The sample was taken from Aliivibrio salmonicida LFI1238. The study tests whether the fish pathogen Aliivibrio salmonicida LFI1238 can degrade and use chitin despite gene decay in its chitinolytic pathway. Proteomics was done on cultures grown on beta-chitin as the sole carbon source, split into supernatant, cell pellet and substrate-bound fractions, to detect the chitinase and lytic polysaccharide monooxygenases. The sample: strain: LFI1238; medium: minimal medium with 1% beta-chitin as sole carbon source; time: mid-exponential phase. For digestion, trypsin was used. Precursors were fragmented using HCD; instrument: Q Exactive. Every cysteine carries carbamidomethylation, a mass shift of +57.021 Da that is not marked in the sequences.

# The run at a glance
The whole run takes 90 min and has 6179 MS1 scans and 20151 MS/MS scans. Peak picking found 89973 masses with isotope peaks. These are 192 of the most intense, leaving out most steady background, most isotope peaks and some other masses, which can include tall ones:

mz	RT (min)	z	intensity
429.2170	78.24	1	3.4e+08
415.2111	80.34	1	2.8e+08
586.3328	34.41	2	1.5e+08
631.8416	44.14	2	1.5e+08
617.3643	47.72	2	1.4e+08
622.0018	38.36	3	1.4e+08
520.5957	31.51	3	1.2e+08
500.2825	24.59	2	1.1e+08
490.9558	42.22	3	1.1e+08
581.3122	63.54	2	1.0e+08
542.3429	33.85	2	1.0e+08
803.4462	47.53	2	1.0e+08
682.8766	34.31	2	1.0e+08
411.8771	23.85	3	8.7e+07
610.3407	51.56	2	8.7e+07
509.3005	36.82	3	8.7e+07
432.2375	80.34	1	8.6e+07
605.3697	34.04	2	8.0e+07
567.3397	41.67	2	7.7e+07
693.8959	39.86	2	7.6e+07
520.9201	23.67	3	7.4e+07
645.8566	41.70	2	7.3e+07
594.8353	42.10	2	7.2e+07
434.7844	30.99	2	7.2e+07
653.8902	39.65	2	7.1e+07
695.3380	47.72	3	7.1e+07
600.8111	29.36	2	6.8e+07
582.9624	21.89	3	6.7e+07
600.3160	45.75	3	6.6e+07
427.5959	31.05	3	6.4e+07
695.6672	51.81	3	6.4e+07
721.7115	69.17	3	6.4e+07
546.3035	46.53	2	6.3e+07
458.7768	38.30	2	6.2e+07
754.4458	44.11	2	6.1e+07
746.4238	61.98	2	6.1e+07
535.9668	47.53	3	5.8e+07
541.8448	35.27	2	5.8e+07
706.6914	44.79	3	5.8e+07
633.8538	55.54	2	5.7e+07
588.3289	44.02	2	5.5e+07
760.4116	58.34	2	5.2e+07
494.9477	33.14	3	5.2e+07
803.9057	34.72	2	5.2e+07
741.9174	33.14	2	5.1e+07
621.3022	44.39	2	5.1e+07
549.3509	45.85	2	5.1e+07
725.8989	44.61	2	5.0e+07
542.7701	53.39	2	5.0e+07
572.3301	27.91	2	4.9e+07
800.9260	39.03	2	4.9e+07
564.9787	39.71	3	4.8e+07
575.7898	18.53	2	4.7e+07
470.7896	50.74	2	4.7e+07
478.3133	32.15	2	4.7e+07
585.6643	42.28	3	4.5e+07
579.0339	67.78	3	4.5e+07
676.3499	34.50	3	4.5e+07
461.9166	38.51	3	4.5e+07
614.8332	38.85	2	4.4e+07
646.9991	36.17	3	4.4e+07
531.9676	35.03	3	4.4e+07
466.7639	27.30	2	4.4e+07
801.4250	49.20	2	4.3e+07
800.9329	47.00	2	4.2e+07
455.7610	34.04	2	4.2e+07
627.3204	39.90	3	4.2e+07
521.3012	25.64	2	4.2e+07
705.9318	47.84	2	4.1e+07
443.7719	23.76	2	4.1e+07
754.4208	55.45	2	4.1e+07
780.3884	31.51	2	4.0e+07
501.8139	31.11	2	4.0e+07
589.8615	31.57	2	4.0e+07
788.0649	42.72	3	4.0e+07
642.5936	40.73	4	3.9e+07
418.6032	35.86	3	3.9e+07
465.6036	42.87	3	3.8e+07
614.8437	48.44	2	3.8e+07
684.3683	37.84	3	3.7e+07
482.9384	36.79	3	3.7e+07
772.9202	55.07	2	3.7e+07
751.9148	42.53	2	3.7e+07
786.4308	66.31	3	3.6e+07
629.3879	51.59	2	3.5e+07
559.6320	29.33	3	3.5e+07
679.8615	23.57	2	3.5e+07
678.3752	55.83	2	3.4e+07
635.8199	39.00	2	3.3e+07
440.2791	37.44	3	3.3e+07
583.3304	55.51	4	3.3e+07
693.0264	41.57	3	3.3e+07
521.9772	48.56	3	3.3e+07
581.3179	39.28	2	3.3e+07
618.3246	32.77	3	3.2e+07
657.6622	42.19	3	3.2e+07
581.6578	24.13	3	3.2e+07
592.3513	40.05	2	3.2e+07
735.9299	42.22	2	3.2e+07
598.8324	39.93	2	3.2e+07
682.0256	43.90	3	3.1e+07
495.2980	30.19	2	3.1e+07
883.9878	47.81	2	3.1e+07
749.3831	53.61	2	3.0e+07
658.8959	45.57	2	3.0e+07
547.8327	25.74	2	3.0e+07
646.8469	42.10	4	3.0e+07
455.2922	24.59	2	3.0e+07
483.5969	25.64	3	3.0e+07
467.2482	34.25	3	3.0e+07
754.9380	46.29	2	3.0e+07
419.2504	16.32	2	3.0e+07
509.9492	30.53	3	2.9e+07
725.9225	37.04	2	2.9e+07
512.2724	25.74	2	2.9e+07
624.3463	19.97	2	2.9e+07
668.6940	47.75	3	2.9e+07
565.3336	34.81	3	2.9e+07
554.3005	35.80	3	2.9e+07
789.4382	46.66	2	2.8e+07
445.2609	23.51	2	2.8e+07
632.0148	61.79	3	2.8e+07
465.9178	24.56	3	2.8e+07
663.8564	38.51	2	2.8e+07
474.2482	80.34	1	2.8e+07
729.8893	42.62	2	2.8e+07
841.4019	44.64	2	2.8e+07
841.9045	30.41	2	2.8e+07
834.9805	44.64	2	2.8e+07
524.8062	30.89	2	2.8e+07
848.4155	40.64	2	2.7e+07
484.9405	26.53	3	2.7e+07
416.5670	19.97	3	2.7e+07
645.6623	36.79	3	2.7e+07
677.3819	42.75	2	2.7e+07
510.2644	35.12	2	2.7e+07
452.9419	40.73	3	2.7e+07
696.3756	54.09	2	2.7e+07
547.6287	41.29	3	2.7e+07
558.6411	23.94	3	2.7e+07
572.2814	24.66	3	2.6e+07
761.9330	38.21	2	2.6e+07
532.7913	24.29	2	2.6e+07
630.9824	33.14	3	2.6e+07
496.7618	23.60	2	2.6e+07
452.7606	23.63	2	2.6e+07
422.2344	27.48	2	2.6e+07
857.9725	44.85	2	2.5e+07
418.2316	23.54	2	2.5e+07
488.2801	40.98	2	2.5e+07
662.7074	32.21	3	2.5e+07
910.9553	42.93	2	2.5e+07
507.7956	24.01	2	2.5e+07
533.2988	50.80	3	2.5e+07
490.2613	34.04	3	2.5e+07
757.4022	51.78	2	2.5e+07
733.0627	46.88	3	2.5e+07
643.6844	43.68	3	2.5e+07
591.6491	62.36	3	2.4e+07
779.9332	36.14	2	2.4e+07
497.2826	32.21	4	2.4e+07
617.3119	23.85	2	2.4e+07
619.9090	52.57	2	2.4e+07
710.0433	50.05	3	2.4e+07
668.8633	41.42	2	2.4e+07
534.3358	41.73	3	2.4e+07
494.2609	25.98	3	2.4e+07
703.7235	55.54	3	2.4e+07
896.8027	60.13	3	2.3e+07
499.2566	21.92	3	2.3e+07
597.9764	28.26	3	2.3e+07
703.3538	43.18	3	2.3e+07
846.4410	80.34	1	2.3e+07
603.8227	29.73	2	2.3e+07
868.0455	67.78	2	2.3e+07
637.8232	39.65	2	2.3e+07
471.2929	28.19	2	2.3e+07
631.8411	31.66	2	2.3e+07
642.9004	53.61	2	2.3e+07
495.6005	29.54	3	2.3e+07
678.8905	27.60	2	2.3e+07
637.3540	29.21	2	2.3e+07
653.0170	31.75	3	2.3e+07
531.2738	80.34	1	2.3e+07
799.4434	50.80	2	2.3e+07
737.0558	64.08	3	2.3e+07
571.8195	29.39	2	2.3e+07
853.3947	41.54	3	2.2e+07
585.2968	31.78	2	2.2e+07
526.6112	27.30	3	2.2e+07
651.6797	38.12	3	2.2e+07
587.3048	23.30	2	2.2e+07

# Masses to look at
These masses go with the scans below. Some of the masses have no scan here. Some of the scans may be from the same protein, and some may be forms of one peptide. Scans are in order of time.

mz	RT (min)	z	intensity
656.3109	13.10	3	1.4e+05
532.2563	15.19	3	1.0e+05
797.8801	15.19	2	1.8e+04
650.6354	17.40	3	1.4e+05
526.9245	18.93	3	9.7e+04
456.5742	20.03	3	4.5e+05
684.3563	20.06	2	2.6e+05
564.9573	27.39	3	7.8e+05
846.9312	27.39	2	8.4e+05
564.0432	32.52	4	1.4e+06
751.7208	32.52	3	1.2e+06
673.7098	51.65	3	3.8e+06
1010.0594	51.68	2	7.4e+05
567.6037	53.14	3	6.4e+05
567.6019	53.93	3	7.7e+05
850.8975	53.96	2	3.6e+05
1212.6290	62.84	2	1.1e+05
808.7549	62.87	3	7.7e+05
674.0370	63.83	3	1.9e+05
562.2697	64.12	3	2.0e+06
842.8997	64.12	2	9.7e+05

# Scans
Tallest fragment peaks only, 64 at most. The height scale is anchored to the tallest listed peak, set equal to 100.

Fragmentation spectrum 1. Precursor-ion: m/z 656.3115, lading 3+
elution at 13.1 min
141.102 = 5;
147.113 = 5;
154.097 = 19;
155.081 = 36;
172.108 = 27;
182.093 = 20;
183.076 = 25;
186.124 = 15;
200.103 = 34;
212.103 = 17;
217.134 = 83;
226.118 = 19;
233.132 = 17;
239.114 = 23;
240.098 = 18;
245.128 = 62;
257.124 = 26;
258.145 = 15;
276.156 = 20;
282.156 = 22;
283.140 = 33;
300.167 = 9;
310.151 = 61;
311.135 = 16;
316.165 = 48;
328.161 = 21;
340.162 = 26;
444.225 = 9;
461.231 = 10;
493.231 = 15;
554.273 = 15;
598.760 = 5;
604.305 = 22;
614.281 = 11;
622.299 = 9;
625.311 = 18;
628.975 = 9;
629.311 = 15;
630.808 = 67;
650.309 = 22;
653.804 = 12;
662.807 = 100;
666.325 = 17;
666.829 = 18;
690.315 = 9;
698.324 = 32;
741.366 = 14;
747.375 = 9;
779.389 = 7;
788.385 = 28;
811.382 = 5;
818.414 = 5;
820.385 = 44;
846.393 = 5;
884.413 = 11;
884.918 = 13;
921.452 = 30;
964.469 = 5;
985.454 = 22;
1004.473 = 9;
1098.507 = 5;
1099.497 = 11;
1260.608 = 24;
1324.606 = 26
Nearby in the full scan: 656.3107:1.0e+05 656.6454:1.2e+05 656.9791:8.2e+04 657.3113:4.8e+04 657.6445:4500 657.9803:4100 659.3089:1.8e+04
Interpretation: QAGAPFAPGANPM(+15.99)HGRDEK (0.99)
Matched peaks:
662.81  y12^2+
217.13  internal PF-28
630.81  y12-64^2+
245.13  internal PF
310.15  b4-18
316.17  internal APF
820.39  y15^2+
155.08  internal PG
200.10  b2
283.14  internal ANP
698.32  y13^2+
921.45  y8-64
788.39  y15-64^2+
172.11  a2
257.12  b3
1324.61  y12
340.16  internal PGAN
183.08  b2-17
1260.61  y12-64
239.11  b3-18
604.31  y5
985.45  y8
650.31  p-18^3+
328.16  b4
182.09  b2-18
276.16  y2
226.12  internal GAP
666.83  y13-64^2+ isotope
240.10  b3-17
625.31  b7-18
666.33  y13-64^2+
212.10  internal NP
311.14  b4-17
258.15  y2-18
554.27  b6-18
493.23  y8^2+
741.37  y6
884.92  y17^2+ isotope
653.80  y12-18^2+
1099.50  y9
614.28  y11^2+
884.41  y17^2+
461.23  y8-64^2+
300.17  a4
779.39  b9-18
846.39  b17^2+
147.11  y1
964.47  b11-18
811.38  y15-18^2+

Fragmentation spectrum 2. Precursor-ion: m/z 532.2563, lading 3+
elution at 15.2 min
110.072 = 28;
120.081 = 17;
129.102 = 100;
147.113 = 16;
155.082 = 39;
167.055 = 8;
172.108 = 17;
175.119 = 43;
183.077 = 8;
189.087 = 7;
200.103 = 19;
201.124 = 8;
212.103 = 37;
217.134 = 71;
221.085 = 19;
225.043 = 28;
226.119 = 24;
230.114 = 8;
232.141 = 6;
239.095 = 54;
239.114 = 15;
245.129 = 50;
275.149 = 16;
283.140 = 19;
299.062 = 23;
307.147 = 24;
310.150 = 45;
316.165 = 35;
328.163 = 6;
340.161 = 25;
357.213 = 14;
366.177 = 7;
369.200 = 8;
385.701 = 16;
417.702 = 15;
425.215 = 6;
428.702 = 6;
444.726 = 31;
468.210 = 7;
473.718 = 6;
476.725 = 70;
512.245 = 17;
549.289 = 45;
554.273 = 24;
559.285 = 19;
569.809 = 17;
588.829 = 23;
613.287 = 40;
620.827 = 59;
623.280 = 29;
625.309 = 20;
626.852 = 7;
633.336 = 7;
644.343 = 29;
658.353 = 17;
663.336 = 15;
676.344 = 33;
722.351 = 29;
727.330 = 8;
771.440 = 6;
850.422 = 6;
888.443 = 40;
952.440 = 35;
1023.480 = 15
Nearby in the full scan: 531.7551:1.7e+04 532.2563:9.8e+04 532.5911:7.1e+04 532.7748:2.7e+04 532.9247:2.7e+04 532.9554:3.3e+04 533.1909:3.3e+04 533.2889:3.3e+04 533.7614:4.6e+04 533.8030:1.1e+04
Against scan 1, the neutral mass is about 372.17 Da lighter. Shared peaks include that scan's b2 and b4. Moved by the same mass, divided by the ion's charge: that scan's y5 to 232.14 (y2 here), y6 to 369.20 (y3 here), y8 to 613.29 (y5 here), y8^2+ to 307.15 (y5^2+ here), y9 to 727.33 (y6 here).
Interpretation: QAGAPFAPGANPM(+15.99)HGR (0.99)
Matched peaks:
476.73  y9^2+
310.15  b4-18
549.29  y5-64
175.12  y1
613.29  y5
888.44  y9-64
316.17  internal APF
952.44  y9
444.73  y9-64^2+
110.07  immonium H
340.16  internal PGAN
307.15  y5^2+
226.12  internal GAP
554.27  b6-18
625.31  b7-18
283.14  internal ANP
200.10  b2
172.11  a2
120.08  immonium F
512.25  y10^2+
275.15  y5-64^2+
239.11  b3-18
1023.48  y10
663.34  y6-64
727.33  y6
369.20  y3
183.08  b2-17
468.21  y9-17^2+
328.16  b4
232.14  y2
850.42  b10-18
425.22  b5

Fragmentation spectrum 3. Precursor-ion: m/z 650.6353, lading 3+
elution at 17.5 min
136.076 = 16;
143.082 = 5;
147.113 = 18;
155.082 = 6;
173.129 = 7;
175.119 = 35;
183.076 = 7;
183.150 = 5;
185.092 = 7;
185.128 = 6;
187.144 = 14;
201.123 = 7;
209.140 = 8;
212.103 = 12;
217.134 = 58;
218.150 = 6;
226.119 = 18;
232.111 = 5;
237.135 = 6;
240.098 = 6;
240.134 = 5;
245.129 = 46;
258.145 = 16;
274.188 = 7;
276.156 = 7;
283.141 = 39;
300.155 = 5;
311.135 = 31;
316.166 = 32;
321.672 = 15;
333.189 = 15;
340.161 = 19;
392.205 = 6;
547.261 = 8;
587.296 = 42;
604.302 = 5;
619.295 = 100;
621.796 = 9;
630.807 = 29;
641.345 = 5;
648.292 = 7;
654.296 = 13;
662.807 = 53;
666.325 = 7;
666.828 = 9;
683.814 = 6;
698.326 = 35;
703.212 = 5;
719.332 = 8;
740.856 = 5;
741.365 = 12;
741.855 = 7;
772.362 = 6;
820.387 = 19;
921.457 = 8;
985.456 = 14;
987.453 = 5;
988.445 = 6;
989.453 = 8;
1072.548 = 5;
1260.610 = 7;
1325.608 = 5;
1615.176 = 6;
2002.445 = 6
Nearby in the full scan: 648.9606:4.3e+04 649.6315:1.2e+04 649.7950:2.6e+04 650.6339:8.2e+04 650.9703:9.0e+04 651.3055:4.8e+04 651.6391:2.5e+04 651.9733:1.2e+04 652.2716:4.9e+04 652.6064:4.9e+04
Relative to scan 1, this peptide measures about 17.03 Da lighter. Shared peaks include that scan's y1, y2, y5, y6, y8, y12^2+, y13^2+ and y15^2+. Moved by the same mass: scan 1's b2 to 183.08, b3 to 240.10, b4 to 311.14.
Interpretation: (-17.03)-QAGAPFAPGANPM(+15.99)HGRDEK (0.99)
Matched peaks:
662.81  y12^2+
283.14  a4
698.33  y13^2+
316.17  internal APF
311.14  b4
630.81  y12-64^2+
820.39  y15^2+
340.16  internal PGAN
226.12  internal GAP
147.11  y1
258.15  y2-18
985.46  y8
654.30  y12-17^2+
212.10  a3
741.37  y6
666.83  y13-64^2+ isotope
921.46  y8-64
276.16  y2
1260.61  y12-64
183.08  b2
666.33  y13-64^2+
155.08  a2
240.10  b3
604.30  y5

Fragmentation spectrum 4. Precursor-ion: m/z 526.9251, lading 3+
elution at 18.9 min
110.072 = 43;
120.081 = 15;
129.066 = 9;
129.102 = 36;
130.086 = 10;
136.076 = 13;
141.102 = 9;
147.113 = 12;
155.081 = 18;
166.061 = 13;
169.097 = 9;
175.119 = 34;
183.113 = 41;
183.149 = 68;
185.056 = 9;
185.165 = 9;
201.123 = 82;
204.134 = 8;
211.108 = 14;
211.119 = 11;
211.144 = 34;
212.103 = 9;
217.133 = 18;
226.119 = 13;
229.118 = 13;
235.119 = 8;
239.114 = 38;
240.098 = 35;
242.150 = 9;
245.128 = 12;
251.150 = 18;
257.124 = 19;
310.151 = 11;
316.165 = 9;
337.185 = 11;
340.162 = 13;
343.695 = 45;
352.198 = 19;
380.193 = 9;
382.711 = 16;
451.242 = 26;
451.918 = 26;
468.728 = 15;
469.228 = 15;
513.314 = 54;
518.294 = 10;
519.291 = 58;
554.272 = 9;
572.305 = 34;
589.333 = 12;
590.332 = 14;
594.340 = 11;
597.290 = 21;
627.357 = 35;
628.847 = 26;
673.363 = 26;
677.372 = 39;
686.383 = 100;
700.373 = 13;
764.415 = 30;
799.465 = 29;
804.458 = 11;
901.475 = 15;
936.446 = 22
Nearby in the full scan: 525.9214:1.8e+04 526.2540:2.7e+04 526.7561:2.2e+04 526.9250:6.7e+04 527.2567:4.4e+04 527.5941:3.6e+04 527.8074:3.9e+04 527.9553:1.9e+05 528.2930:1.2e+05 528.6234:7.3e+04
Against scan 2, this peptide measures about 15.99 Da lighter. Recurring here: scan 2's y1. Moved by the same mass, divided by the ion's charge: scan 2's y5 to 597.29, y9 to 936.45, y9^2+ to 468.73.
Interpretation: QAGAPFAPGANPMHGR (0.90)
Matched peaks:
110.07  immonium H
239.11  b3-18
240.10  b3-17
175.12  y1
936.45  y9
597.29  y5
257.12  b3
120.08  immonium F
469.23  y9^2+ isotope
468.73  y9^2+
310.15  b4-18
554.27  b6-18

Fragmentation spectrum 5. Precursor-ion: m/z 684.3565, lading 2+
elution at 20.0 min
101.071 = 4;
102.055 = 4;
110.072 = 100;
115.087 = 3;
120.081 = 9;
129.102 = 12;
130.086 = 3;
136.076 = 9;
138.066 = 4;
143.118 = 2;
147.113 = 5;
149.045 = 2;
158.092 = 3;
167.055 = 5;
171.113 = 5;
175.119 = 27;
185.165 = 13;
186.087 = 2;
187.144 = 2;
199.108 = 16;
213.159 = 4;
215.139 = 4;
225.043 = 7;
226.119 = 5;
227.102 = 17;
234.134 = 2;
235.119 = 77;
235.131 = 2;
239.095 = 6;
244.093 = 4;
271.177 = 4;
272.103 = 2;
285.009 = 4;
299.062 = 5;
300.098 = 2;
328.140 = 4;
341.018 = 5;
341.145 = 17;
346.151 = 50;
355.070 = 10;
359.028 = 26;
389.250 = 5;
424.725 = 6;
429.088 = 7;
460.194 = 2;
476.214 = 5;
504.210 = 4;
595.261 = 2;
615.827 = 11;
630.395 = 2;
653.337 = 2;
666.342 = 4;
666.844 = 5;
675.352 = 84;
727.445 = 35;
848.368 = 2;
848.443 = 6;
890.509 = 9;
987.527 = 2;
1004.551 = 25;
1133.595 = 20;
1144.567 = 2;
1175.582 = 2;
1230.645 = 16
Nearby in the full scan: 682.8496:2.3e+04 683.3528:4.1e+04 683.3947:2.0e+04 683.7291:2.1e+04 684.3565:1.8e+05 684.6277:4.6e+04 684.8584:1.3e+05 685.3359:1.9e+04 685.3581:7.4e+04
Interpretation: HPENYPQLTIR (0.99)
Matched peaks:
110.07  immonium H
675.35  p-18^2+
235.12  b2
346.15  b3-18
727.45  y6
175.12  y1
1004.55  y8
1133.60  y9
341.15  internal PEN
227.10  internal PE
1230.65  y10
199.11  internal PE-28
615.83  y10^2+
136.08  immonium Y
890.51  y7
226.12  internal PQ
389.25  y3
102.06  immonium E
215.14  internal LT
504.21  internal PENY
271.18  y2-17
244.09  internal EN
101.07  immonium Q
158.09  y1-17
460.19  b4-18
987.53  y8-17
630.40  y5
187.14  internal LT-28
1175.58  b10-18
848.37  b7-18

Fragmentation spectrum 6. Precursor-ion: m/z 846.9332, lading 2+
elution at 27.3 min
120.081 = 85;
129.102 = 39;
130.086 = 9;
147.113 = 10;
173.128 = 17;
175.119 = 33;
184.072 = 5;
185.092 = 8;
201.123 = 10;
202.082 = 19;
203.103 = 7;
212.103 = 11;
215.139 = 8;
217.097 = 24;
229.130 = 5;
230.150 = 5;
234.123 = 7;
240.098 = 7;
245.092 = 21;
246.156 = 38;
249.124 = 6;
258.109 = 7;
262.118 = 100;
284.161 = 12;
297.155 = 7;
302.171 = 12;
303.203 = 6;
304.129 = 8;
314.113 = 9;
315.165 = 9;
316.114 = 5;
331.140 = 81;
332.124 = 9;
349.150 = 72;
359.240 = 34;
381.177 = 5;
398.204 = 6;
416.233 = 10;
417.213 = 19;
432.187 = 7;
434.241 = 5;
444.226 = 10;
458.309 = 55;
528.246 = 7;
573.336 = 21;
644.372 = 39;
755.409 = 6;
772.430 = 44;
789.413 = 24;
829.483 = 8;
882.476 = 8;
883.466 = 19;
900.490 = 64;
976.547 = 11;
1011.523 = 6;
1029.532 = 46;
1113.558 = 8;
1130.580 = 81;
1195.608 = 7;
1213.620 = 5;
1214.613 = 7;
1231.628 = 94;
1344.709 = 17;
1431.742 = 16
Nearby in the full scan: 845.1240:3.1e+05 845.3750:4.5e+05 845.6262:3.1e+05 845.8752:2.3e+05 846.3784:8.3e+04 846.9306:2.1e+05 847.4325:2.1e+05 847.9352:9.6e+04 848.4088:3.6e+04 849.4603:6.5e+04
Interpretation: FNSLTTEQQADVIAR (0.99)
Matched peaks:
262.12  b2
1231.63  y11
120.08  immonium F
331.14  b3-18
1130.58  y10
349.15  b3
900.49  y8
458.31  y4
1029.53  y9
772.43  y7
644.37  y6
246.16  y2
359.24  y3
175.12  y1
245.09  b2-17
573.34  y5
883.47  y8-17
202.08  internal NS
1344.71  y12
173.13  internal SL-28
1431.74  y13
302.17  internal SLT
284.16  internal SLT-18
444.23  b4-18
201.12  internal SL
315.17  internal NSL
332.12  b3-17
882.48  y8-18
215.14  internal LT
1113.56  y10-17
185.09  internal TT-18
203.10  internal TT
297.16  internal NSL-18
234.12  a2
1214.61  y11-18 isotope
258.11  internal EQ
240.10  internal EQ-18
755.41  y7-17
1011.52  y9-18
229.13  y2-17
1213.62  y11-18
184.07  internal NS-18

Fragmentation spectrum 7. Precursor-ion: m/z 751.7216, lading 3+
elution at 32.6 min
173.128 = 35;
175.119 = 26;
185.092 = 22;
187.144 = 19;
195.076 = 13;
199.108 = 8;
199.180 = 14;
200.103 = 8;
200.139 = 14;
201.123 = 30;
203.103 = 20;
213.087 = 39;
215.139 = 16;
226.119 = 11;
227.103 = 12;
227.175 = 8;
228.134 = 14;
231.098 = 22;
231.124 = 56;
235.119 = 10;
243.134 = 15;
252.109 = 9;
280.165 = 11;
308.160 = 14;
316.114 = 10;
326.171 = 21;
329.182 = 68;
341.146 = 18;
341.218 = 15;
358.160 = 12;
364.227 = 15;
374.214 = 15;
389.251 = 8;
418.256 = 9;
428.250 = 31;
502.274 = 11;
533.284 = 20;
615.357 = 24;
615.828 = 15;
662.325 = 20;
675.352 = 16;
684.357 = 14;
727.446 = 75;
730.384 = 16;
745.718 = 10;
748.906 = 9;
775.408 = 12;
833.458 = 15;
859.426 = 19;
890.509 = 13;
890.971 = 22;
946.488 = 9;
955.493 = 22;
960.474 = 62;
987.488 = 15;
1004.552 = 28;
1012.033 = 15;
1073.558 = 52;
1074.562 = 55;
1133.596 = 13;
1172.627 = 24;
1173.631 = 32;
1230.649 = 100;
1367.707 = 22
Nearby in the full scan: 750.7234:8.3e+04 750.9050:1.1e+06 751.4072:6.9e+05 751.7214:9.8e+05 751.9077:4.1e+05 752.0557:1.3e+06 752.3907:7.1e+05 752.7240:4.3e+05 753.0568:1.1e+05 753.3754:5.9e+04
Against scan 5, the neutral mass is about 885.44 Da heavier. Shared peaks include scan 5's y1, y3, y6, y7, y8, y9, y10 and y10^2+.
Interpretation: ETLEDAVKHPENYPQLTIR (0.99)
Matched peaks:
1230.65  y10
727.45  y6
213.09  b2-18
1004.55  y8
175.12  y1
1367.71  y11
955.49  y16^2+
231.10  b2
890.97  y15^2+
326.17  b3-18
203.10  a2
341.15  internal PEN
675.35  y11-18^2+
364.23  y6^2+
615.83  y10^2+
833.46  y14^2+
1012.03  y17^2+
684.36  y11^2+
890.51  y7
1133.60  y9
358.16  internal LED
745.72  p-18^3+
316.11  internal EDA
946.49  y16-18^2+
389.25  y3
Probable second peptide in the scan: SLQVITEDLQAQR (2+), giving b2 201.12, b3 329.18, y3 374.21, b4 428.25, y4 502.27, y5 615.36, y6 730.38, y7 859.43, y8 960.47, y9 1073.56, y10 1172.63

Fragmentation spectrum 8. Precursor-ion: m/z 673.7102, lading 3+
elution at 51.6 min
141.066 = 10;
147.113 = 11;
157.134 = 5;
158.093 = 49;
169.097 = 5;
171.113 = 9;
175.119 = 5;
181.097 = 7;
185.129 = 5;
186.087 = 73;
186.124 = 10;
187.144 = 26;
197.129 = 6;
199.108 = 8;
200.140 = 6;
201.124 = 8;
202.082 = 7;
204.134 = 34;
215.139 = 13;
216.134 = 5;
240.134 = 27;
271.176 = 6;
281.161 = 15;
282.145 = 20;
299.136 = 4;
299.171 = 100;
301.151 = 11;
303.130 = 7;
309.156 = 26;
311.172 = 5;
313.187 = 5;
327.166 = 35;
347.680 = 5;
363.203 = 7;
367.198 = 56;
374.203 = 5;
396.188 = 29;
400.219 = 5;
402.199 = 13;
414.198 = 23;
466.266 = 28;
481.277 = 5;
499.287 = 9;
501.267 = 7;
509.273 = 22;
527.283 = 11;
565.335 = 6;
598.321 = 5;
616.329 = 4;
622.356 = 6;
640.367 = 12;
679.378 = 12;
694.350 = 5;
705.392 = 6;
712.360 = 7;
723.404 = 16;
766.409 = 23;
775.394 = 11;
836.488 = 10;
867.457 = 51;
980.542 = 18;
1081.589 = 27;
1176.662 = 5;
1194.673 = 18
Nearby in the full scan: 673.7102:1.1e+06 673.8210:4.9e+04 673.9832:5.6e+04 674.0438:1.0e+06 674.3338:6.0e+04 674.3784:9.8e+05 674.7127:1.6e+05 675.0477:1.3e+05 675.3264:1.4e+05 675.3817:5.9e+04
Interpretation: NAIPTQSILTITSNVVYGK (0.99)
Matched peaks:
299.17  b3
186.09  b2
367.20  y3
867.46  y8
158.09  a2
327.17  internal PTQ
204.13  y2
466.27  y4
1081.59  y10
187.14  internal LT-28
309.16  internal PTQ-18
766.41  y7
414.20  internal PTQS
282.15  b3-17
1194.67  y11
980.54  y9
281.16  b3-18
402.20  internal TSNV
215.14  internal LT
640.37  internal PTQSIL
679.38  y6
147.11  y1
527.28  internal PTQSI
301.15  internal SNV
186.12  y2-18
171.11  internal PT-28
199.11  internal PT
201.12  internal SI
202.08  internal SN
181.10  internal PT-18
303.13  internal TSN
712.36  b7
197.13  internal LT-18
565.34  y5
271.18  a3
694.35  b7-18
313.19  internal NVV
400.22  internal SNVV
157.13  internal AI-28
1176.66  y11-18
185.13  internal AI

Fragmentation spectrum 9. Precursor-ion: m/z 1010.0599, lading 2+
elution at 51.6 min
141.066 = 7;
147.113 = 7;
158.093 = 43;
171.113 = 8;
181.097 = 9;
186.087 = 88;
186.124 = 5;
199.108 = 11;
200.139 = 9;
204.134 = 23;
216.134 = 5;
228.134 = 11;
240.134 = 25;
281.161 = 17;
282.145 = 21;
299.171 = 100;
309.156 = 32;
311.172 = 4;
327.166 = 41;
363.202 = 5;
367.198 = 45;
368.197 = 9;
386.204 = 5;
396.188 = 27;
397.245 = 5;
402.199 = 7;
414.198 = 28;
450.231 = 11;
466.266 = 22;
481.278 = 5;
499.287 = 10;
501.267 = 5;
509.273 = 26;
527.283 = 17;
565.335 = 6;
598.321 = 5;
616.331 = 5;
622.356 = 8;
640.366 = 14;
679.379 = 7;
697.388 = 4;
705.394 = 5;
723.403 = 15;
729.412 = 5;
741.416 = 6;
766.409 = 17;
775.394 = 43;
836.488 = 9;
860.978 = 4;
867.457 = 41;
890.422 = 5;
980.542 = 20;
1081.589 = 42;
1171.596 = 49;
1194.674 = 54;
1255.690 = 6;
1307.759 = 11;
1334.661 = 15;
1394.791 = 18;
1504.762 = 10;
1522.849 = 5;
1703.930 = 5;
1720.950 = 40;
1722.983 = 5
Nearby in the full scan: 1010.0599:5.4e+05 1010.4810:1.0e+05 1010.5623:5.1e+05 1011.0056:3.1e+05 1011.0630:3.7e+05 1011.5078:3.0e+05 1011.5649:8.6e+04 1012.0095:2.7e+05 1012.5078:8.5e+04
The same neutral mass as scan 8, at another charge and at about the same time. Recurring here: scan 8's y4, y5, y6, y7, y8, y9, y10 and y11.
Interpretation: NAIPTQSILTITSNVVYGK (0.99)
Matched peaks:
299.17  b3
186.09  b2
1194.67  y11
367.20  y3
158.09  a2
1081.59  y10
327.17  internal PTQ
867.46  y8
1720.95  y16
309.16  internal PTQ-18
414.20  internal PTQS
204.13  y2
466.27  y4
282.15  b3-17
980.54  y9
1394.79  y13
527.28  internal PTQSI
281.16  b3-18
766.41  y7
640.37  internal PTQSIL
199.11  internal PT
1307.76  y12
181.10  internal PT-18
171.11  internal PT-28
147.11  y1
679.38  y6
402.20  internal TSNV
565.34  y5
186.12  y2-18
1522.85  y14
1703.93  y16-17
860.98  y16^2+
Probable second peptide in the scan: NIASMGLYPAIDPLDSTSR (2+), giving b2 228.13, b4 386.20, y4 450.23, y7 775.39, y8 890.42, y11 1171.60, y12 1334.66, y14 1504.76

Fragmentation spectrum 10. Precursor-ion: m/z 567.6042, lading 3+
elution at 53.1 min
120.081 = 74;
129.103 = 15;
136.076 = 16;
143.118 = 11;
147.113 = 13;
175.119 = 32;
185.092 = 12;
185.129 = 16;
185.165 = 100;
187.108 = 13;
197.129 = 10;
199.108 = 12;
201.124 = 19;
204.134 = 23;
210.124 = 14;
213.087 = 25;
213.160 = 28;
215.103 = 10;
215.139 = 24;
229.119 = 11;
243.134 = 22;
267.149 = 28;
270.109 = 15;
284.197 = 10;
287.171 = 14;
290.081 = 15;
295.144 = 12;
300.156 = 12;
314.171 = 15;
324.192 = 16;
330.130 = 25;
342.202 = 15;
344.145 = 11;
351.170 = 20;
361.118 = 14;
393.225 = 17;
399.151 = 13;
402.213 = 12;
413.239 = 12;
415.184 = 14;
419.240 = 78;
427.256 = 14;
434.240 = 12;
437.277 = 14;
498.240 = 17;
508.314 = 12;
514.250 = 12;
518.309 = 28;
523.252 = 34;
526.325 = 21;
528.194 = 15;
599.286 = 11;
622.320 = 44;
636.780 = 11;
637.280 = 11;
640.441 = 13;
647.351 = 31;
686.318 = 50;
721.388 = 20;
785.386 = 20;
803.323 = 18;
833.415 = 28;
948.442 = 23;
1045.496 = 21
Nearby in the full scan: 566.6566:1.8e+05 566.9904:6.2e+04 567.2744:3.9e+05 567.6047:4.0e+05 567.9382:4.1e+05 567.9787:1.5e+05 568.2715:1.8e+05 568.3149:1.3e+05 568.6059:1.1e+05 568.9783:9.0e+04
Interpretation: VDDIACELVSTFM(+15.99)GK (0.90)
Matched peaks:
120.08  immonium F
686.32  y6
622.32  y6-64
330.13  b3
204.13  y2
785.39  y7
721.39  y7-64
351.17  y3
803.32  b7
498.24  y4
324.19  internal ELV-18
129.10  y1-18
342.20  internal ELV
287.17  y3-64
361.12  internal ACE
415.18  internal DDIA
187.11  a2
147.11  y1
514.25  b5
434.24  y4-64
300.16  internal DIA
599.29  y5
344.15  internal DDI
215.10  b2

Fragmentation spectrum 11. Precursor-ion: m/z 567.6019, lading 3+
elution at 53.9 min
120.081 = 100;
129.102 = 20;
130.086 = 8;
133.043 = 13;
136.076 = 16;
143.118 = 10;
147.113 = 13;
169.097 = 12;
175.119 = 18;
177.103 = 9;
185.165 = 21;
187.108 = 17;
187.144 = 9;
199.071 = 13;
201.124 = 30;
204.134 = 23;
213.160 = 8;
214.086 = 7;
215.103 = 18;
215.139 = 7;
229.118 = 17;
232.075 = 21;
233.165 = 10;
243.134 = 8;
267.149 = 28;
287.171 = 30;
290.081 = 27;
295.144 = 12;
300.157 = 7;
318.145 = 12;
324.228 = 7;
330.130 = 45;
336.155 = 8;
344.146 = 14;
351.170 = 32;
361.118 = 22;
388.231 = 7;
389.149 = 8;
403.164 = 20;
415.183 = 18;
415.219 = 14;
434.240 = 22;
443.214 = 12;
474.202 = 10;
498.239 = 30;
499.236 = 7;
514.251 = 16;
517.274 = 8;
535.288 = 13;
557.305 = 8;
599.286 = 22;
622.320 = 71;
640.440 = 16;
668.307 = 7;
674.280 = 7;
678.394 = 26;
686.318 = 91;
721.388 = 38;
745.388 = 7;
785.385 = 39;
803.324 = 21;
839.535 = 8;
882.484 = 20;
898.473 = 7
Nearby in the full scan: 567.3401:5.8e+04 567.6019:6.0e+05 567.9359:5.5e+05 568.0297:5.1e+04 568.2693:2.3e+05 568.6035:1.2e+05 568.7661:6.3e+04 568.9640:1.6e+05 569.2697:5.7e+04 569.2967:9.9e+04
The same precursor as scan 10. Recurring here: that scan's b7, y1, y2, y3, y4, y5, y6 and y7.
Interpretation: VDDIACELVSTFM(+15.99)GK (0.99)
Matched peaks:
120.08  immonium F
686.32  y6
622.32  y6-64
330.13  b3
785.39  y7
721.39  y7-64
351.17  y3
287.17  y3-64
498.24  y4
201.12  internal DI-28
290.08  internal CE
204.13  y2
599.29  y5
434.24  y4-64
361.12  internal ACE
185.17  internal LV-28
232.08  internal AC
803.32  b7
129.10  y1-18
403.16  internal CEL
215.10  b2
415.18  internal DDIA
187.11  a2
229.12  internal DI
514.25  b5
344.15  internal DDI
415.22  a4
535.29  y5-64
133.04  immonium C(cam)
147.11  y1
318.15  internal STF-18
443.21  b4
474.20  internal IACE
213.16  internal LV
243.13  internal EL
130.09  y1-17
336.16  internal STF
674.28  b6
668.31  y6-18
300.16  internal DIA
215.14  internal EL-28
898.47  y8

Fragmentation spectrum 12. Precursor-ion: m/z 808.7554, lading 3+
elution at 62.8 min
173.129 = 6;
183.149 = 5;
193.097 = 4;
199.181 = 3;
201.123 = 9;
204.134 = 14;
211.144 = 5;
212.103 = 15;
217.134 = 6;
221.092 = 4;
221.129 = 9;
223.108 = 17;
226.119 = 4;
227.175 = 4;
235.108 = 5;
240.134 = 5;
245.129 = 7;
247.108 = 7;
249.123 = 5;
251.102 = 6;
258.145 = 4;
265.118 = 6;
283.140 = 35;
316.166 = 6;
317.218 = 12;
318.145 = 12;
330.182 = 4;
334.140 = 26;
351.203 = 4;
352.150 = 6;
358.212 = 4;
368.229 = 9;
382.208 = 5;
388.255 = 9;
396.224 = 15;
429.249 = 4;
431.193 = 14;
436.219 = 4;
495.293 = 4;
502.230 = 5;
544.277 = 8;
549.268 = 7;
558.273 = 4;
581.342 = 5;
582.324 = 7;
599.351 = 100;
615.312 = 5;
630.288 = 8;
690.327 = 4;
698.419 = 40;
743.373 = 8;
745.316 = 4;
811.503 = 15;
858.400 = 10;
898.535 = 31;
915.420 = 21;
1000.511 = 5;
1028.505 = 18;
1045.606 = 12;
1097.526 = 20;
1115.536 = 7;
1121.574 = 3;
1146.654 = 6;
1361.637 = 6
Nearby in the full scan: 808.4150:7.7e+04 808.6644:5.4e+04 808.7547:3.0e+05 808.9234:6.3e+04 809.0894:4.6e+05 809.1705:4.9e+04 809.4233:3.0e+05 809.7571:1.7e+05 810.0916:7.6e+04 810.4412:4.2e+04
Interpretation: LPFADAQDGISYTFSIVPNALGK (0.99)
Matched peaks:
599.35  y6
698.42  y7
283.14  internal PNA
898.54  y9
334.14  internal FAD
915.42  b9
1097.53  b11-18
1028.51  b10
223.11  internal SY-28
396.22  internal PNAL
212.10  internal PN
811.50  y8
204.13  y2
431.19  internal PFAD
1045.61  y10
317.22  y3
858.40  b8
201.12  internal IS
221.13  internal TF-28
388.26  y4
743.37  b7
630.29  internal PFADAQ
544.28  b5
1115.54  b11
247.11  internal YT-18
582.32  y6-17
245.13  internal PF
217.13  internal PF-28
316.17  internal PFA
352.15  internal SYT
1361.64  b13-18
251.10  internal SY
1146.65  y11
265.12  internal YT
173.13  internal IS-28
240.13  internal GIS-18
249.12  internal TF
502.23  internal PFADA
211.14  b2
382.21  internal VPNA
183.15  a2
235.11  internal FS
615.31  b6
1000.51  a10
429.25  b4
258.15  internal GIS
358.21  b3

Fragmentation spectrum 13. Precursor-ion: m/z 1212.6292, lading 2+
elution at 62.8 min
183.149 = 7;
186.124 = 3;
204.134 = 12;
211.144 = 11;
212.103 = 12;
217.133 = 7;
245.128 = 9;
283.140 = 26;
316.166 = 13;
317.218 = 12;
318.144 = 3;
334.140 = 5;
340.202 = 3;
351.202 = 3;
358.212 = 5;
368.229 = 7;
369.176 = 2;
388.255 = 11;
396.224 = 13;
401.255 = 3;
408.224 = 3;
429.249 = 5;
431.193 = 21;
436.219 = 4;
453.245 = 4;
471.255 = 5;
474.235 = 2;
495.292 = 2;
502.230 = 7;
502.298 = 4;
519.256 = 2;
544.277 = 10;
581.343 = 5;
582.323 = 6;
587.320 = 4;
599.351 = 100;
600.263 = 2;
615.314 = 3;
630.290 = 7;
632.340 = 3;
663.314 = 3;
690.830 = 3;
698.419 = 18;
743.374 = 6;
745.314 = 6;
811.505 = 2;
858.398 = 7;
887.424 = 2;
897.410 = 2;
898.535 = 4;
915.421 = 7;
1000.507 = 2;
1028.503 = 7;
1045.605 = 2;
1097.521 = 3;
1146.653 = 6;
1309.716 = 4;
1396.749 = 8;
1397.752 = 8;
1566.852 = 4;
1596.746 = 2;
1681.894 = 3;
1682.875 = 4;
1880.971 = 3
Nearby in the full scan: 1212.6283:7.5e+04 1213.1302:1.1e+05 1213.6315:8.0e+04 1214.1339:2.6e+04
Same neutral mass as scan 12, at another charge and at about the same time. The peaks in common include that scan's y3, y4, y6, y7, y8, y9, y10 and y11.
Interpretation: LPFADAQDGISYTFSIVPNALGK (0.99)
Matched peaks:
599.35  y6
283.14  internal PNA
431.19  internal PFAD
698.42  y7
316.17  internal PFA
396.22  internal PNAL
212.10  internal PN
317.22  y3
204.13  y2
388.26  y4
211.14  b2
544.28  b5
245.13  internal PF
1397.75  y13 isotope
1396.75  y13
183.15  a2
502.23  internal PFADA
630.29  internal PFADAQ
217.13  internal PF-28
858.40  b8
915.42  b9
1028.50  b10
1146.65  y11
743.37  b7
582.32  y6-17
334.14  internal FAD
358.21  b3
429.25  b4
898.54  y9
453.25  internal PNALG
1566.85  y15
587.32  a6
502.30  y5
1309.72  y12
1681.89  y16
1097.52  b11-18
1880.97  y18
615.31  b6
186.12  y2-18
401.26  a4
340.20  b3-18
887.42  a9
1045.61  y10
1000.51  a10
897.41  b9-18
811.51  y8

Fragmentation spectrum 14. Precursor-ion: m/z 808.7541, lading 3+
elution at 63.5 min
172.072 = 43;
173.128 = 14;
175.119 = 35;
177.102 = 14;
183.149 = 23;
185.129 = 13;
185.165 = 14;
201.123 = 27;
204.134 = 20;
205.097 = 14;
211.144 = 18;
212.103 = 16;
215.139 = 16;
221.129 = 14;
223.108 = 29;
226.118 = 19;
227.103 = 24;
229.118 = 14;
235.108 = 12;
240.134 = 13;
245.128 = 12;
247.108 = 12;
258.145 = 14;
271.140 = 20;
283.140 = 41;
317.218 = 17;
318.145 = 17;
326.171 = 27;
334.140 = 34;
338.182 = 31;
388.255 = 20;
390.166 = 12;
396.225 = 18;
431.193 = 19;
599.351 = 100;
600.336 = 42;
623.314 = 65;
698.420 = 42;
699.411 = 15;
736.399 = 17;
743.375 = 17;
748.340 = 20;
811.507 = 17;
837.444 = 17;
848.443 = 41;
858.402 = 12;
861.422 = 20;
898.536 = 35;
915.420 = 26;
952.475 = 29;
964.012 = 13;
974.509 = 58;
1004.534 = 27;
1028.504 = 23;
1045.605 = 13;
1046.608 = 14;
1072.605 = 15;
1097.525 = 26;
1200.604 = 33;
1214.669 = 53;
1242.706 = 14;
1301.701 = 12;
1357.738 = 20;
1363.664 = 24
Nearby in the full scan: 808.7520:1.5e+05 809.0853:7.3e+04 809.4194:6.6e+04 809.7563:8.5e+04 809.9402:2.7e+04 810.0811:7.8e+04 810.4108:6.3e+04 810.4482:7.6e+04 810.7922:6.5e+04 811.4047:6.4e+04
The same neutral mass as scan 13, at another charge. Recurring here: that scan's y2, y3, y4, y6, y7, y8, y9 and y10.
Interpretation: LPFADAQDGISYTFSIVPNALGK (0.99)
Matched peaks:
599.35  y6
698.42  y7
283.14  internal PNA
898.54  y9
334.14  internal FAD
1097.53  b11-18
915.42  b9
183.15  a2
1028.50  b10
204.13  y2
388.26  y4
431.19  internal PFAD
211.14  b2
396.23  internal PNAL
317.22  y3
811.51  y8
743.38  b7
1046.61  y10 isotope
258.15  internal GIS
240.13  internal GIS-18
1045.61  y10
858.40  b8

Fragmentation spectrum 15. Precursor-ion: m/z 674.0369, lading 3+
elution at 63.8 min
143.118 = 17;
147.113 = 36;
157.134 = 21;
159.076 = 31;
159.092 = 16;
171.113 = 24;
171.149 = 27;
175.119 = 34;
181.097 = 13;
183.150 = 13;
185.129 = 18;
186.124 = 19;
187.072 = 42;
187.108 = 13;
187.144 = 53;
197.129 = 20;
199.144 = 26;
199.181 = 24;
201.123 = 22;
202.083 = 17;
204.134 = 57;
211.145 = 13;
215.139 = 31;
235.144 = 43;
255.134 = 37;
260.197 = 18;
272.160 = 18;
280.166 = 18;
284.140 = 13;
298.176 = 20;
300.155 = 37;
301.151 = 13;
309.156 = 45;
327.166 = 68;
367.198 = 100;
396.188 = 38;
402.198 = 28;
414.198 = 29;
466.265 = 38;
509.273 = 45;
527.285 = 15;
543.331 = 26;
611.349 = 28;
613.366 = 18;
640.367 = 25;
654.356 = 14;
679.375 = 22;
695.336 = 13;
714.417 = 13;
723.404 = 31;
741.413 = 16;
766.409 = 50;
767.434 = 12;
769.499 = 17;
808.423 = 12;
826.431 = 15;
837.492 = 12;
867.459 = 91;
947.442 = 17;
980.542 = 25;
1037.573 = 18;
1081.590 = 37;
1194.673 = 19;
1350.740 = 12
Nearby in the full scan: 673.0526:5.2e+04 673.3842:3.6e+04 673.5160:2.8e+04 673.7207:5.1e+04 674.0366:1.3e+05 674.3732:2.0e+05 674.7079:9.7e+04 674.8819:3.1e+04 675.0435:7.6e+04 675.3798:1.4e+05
Against scan 8, the neutral mass is about 0.98 Da heavier. The peaks in common include that scan's y3, y4, y6, y7, y8, y9, y10 and y11. Shifted by that mass: that scan's b2 to 187.07, b3 to 300.16.
Interpretation: N(+0.98)AIPTQSILTITSNVVYGK (0.95)
Matched peaks:
367.20  y3
867.46  y8
327.17  internal PTQ
204.13  y2
766.41  y7
309.16  internal PTQ-18
187.07  b2
466.27  y4
300.16  b3
1081.59  y10
147.11  y1
159.08  a2
414.20  internal PTQS
402.20  internal TSNV
640.37  internal PTQSIL
980.54  y9
679.38  y6
1194.67  y11
186.12  y2-18
272.16  a3
527.29  internal PTQSI
826.43  b8
301.15  internal SNV
187.11  y2-17
695.34  b7-18
808.42  b8-18

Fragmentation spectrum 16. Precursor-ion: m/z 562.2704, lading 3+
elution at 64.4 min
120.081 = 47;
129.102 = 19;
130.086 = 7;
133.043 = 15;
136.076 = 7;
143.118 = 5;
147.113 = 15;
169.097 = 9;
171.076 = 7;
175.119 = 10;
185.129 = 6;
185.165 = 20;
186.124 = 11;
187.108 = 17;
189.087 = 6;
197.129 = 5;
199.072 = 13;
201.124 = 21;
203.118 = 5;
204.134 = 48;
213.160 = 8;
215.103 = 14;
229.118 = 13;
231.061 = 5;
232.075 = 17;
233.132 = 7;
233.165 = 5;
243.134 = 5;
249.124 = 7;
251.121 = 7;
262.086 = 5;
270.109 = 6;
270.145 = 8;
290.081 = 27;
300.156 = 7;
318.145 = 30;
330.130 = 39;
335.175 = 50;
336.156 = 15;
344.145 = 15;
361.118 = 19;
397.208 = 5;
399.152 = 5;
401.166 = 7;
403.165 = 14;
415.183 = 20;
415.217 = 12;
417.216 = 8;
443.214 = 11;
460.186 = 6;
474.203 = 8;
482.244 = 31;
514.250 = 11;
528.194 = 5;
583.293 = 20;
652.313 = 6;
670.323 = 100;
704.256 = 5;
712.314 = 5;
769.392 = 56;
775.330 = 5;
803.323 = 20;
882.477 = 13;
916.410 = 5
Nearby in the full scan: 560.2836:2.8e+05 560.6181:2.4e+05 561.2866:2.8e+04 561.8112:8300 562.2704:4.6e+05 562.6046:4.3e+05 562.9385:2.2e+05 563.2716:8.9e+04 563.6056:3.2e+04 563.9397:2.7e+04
Against scan 11, this peptide measures about 15.99 Da lighter. Recurring here: scan 11's b2, b3, b4, b5, b7, y1 and y2. Shifted by that mass: scan 11's y3 to 335.18, y4 to 482.24, y5 to 583.29, y6 to 670.32, y7 to 769.39.
Interpretation: VDDIACELVSTFMGK (0.99)
Matched peaks:
670.32  y6
769.39  y7
335.18  y3
204.13  y2
120.08  immonium F
330.13  b3
482.24  y4
318.15  y3-17
290.08  internal CE
201.12  internal DI-28
415.18  internal DDIA
803.32  b7
583.29  y5
185.17  internal LV-28
129.10  y1-18
361.12  internal ACE
232.08  internal AC
187.11  a2
133.04  immonium C(cam)
336.16  internal STF
344.15  internal DDI
147.11  y1
403.17  internal CEL
215.10  b2
229.12  internal DI
882.48  y8
415.22  a4
514.25  b5
443.21  b4
186.12  y2-18
474.20  internal IACE
213.16  internal LV
130.09  y1-17
249.12  internal TF
171.08  internal ST-18
300.16  internal DIA
652.31  y6-18
185.13  internal IA
460.19  internal DIAC
189.09  internal ST
916.41  b8
243.13  internal EL
775.33  a7
262.09  internal CE-28
231.06  internal DD

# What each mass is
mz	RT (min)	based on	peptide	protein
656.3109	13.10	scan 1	QAGAPFAPGANPM(+15.99)HGRDEK	pflB
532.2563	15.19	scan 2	QAGAPFAPGANPM(+15.99)HGR	pflB
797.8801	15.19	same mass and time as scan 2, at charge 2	QAGAPFAPGANPM(+15.99)HGR	pflB
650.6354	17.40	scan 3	(-17.03)-QAGAPFAPGANPM(+15.99)HGRDEK	pflB
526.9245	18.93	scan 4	QAGAPFAPGANPMHGR	pflB
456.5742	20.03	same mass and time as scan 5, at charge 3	HPENYPQLTIR	pflB
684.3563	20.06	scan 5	HPENYPQLTIR	pflB
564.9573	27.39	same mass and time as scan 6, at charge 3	FNSLTTEQQADVIAR	pflB
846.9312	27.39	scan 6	FNSLTTEQQADVIAR	pflB
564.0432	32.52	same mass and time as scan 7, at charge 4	ETLEDAVKHPENYPQLTIR	pflB
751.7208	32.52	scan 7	ETLEDAVKHPENYPQLTIR	pflB
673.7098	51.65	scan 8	NAIPTQSILTITSNVVYGK	pflB
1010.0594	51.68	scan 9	NAIPTQSILTITSNVVYGK	pflB
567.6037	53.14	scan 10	VDDIACELVSTFM(+15.99)GK	pflB
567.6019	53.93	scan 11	VDDIACELVSTFM(+15.99)GK	pflB
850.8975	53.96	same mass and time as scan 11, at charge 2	VDDIACELVSTFM(+15.99)GK	pflB
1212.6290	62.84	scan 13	LPFADAQDGISYTFSIVPNALGK	pflB
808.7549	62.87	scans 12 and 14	LPFADAQDGISYTFSIVPNALGK	pflB
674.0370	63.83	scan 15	N(+0.98)AIPTQSILTITSNVVYGK	pflB
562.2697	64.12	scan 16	VDDIACELVSTFMGK	pflB
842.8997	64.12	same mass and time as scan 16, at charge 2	VDDIACELVSTFMGK	pflB

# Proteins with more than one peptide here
- Scans 1, 2, 3, 4, 5, 6, 7, 8, 9, 10, 11, 12, 13, 14, 15 and 16: 8 peptides of Formate acetyltransferase (pflB, B6EH58). These scans cover residues 572-586, 595-613, 623-641, 653-675, 712-730 and 738-752 of its 758 residues.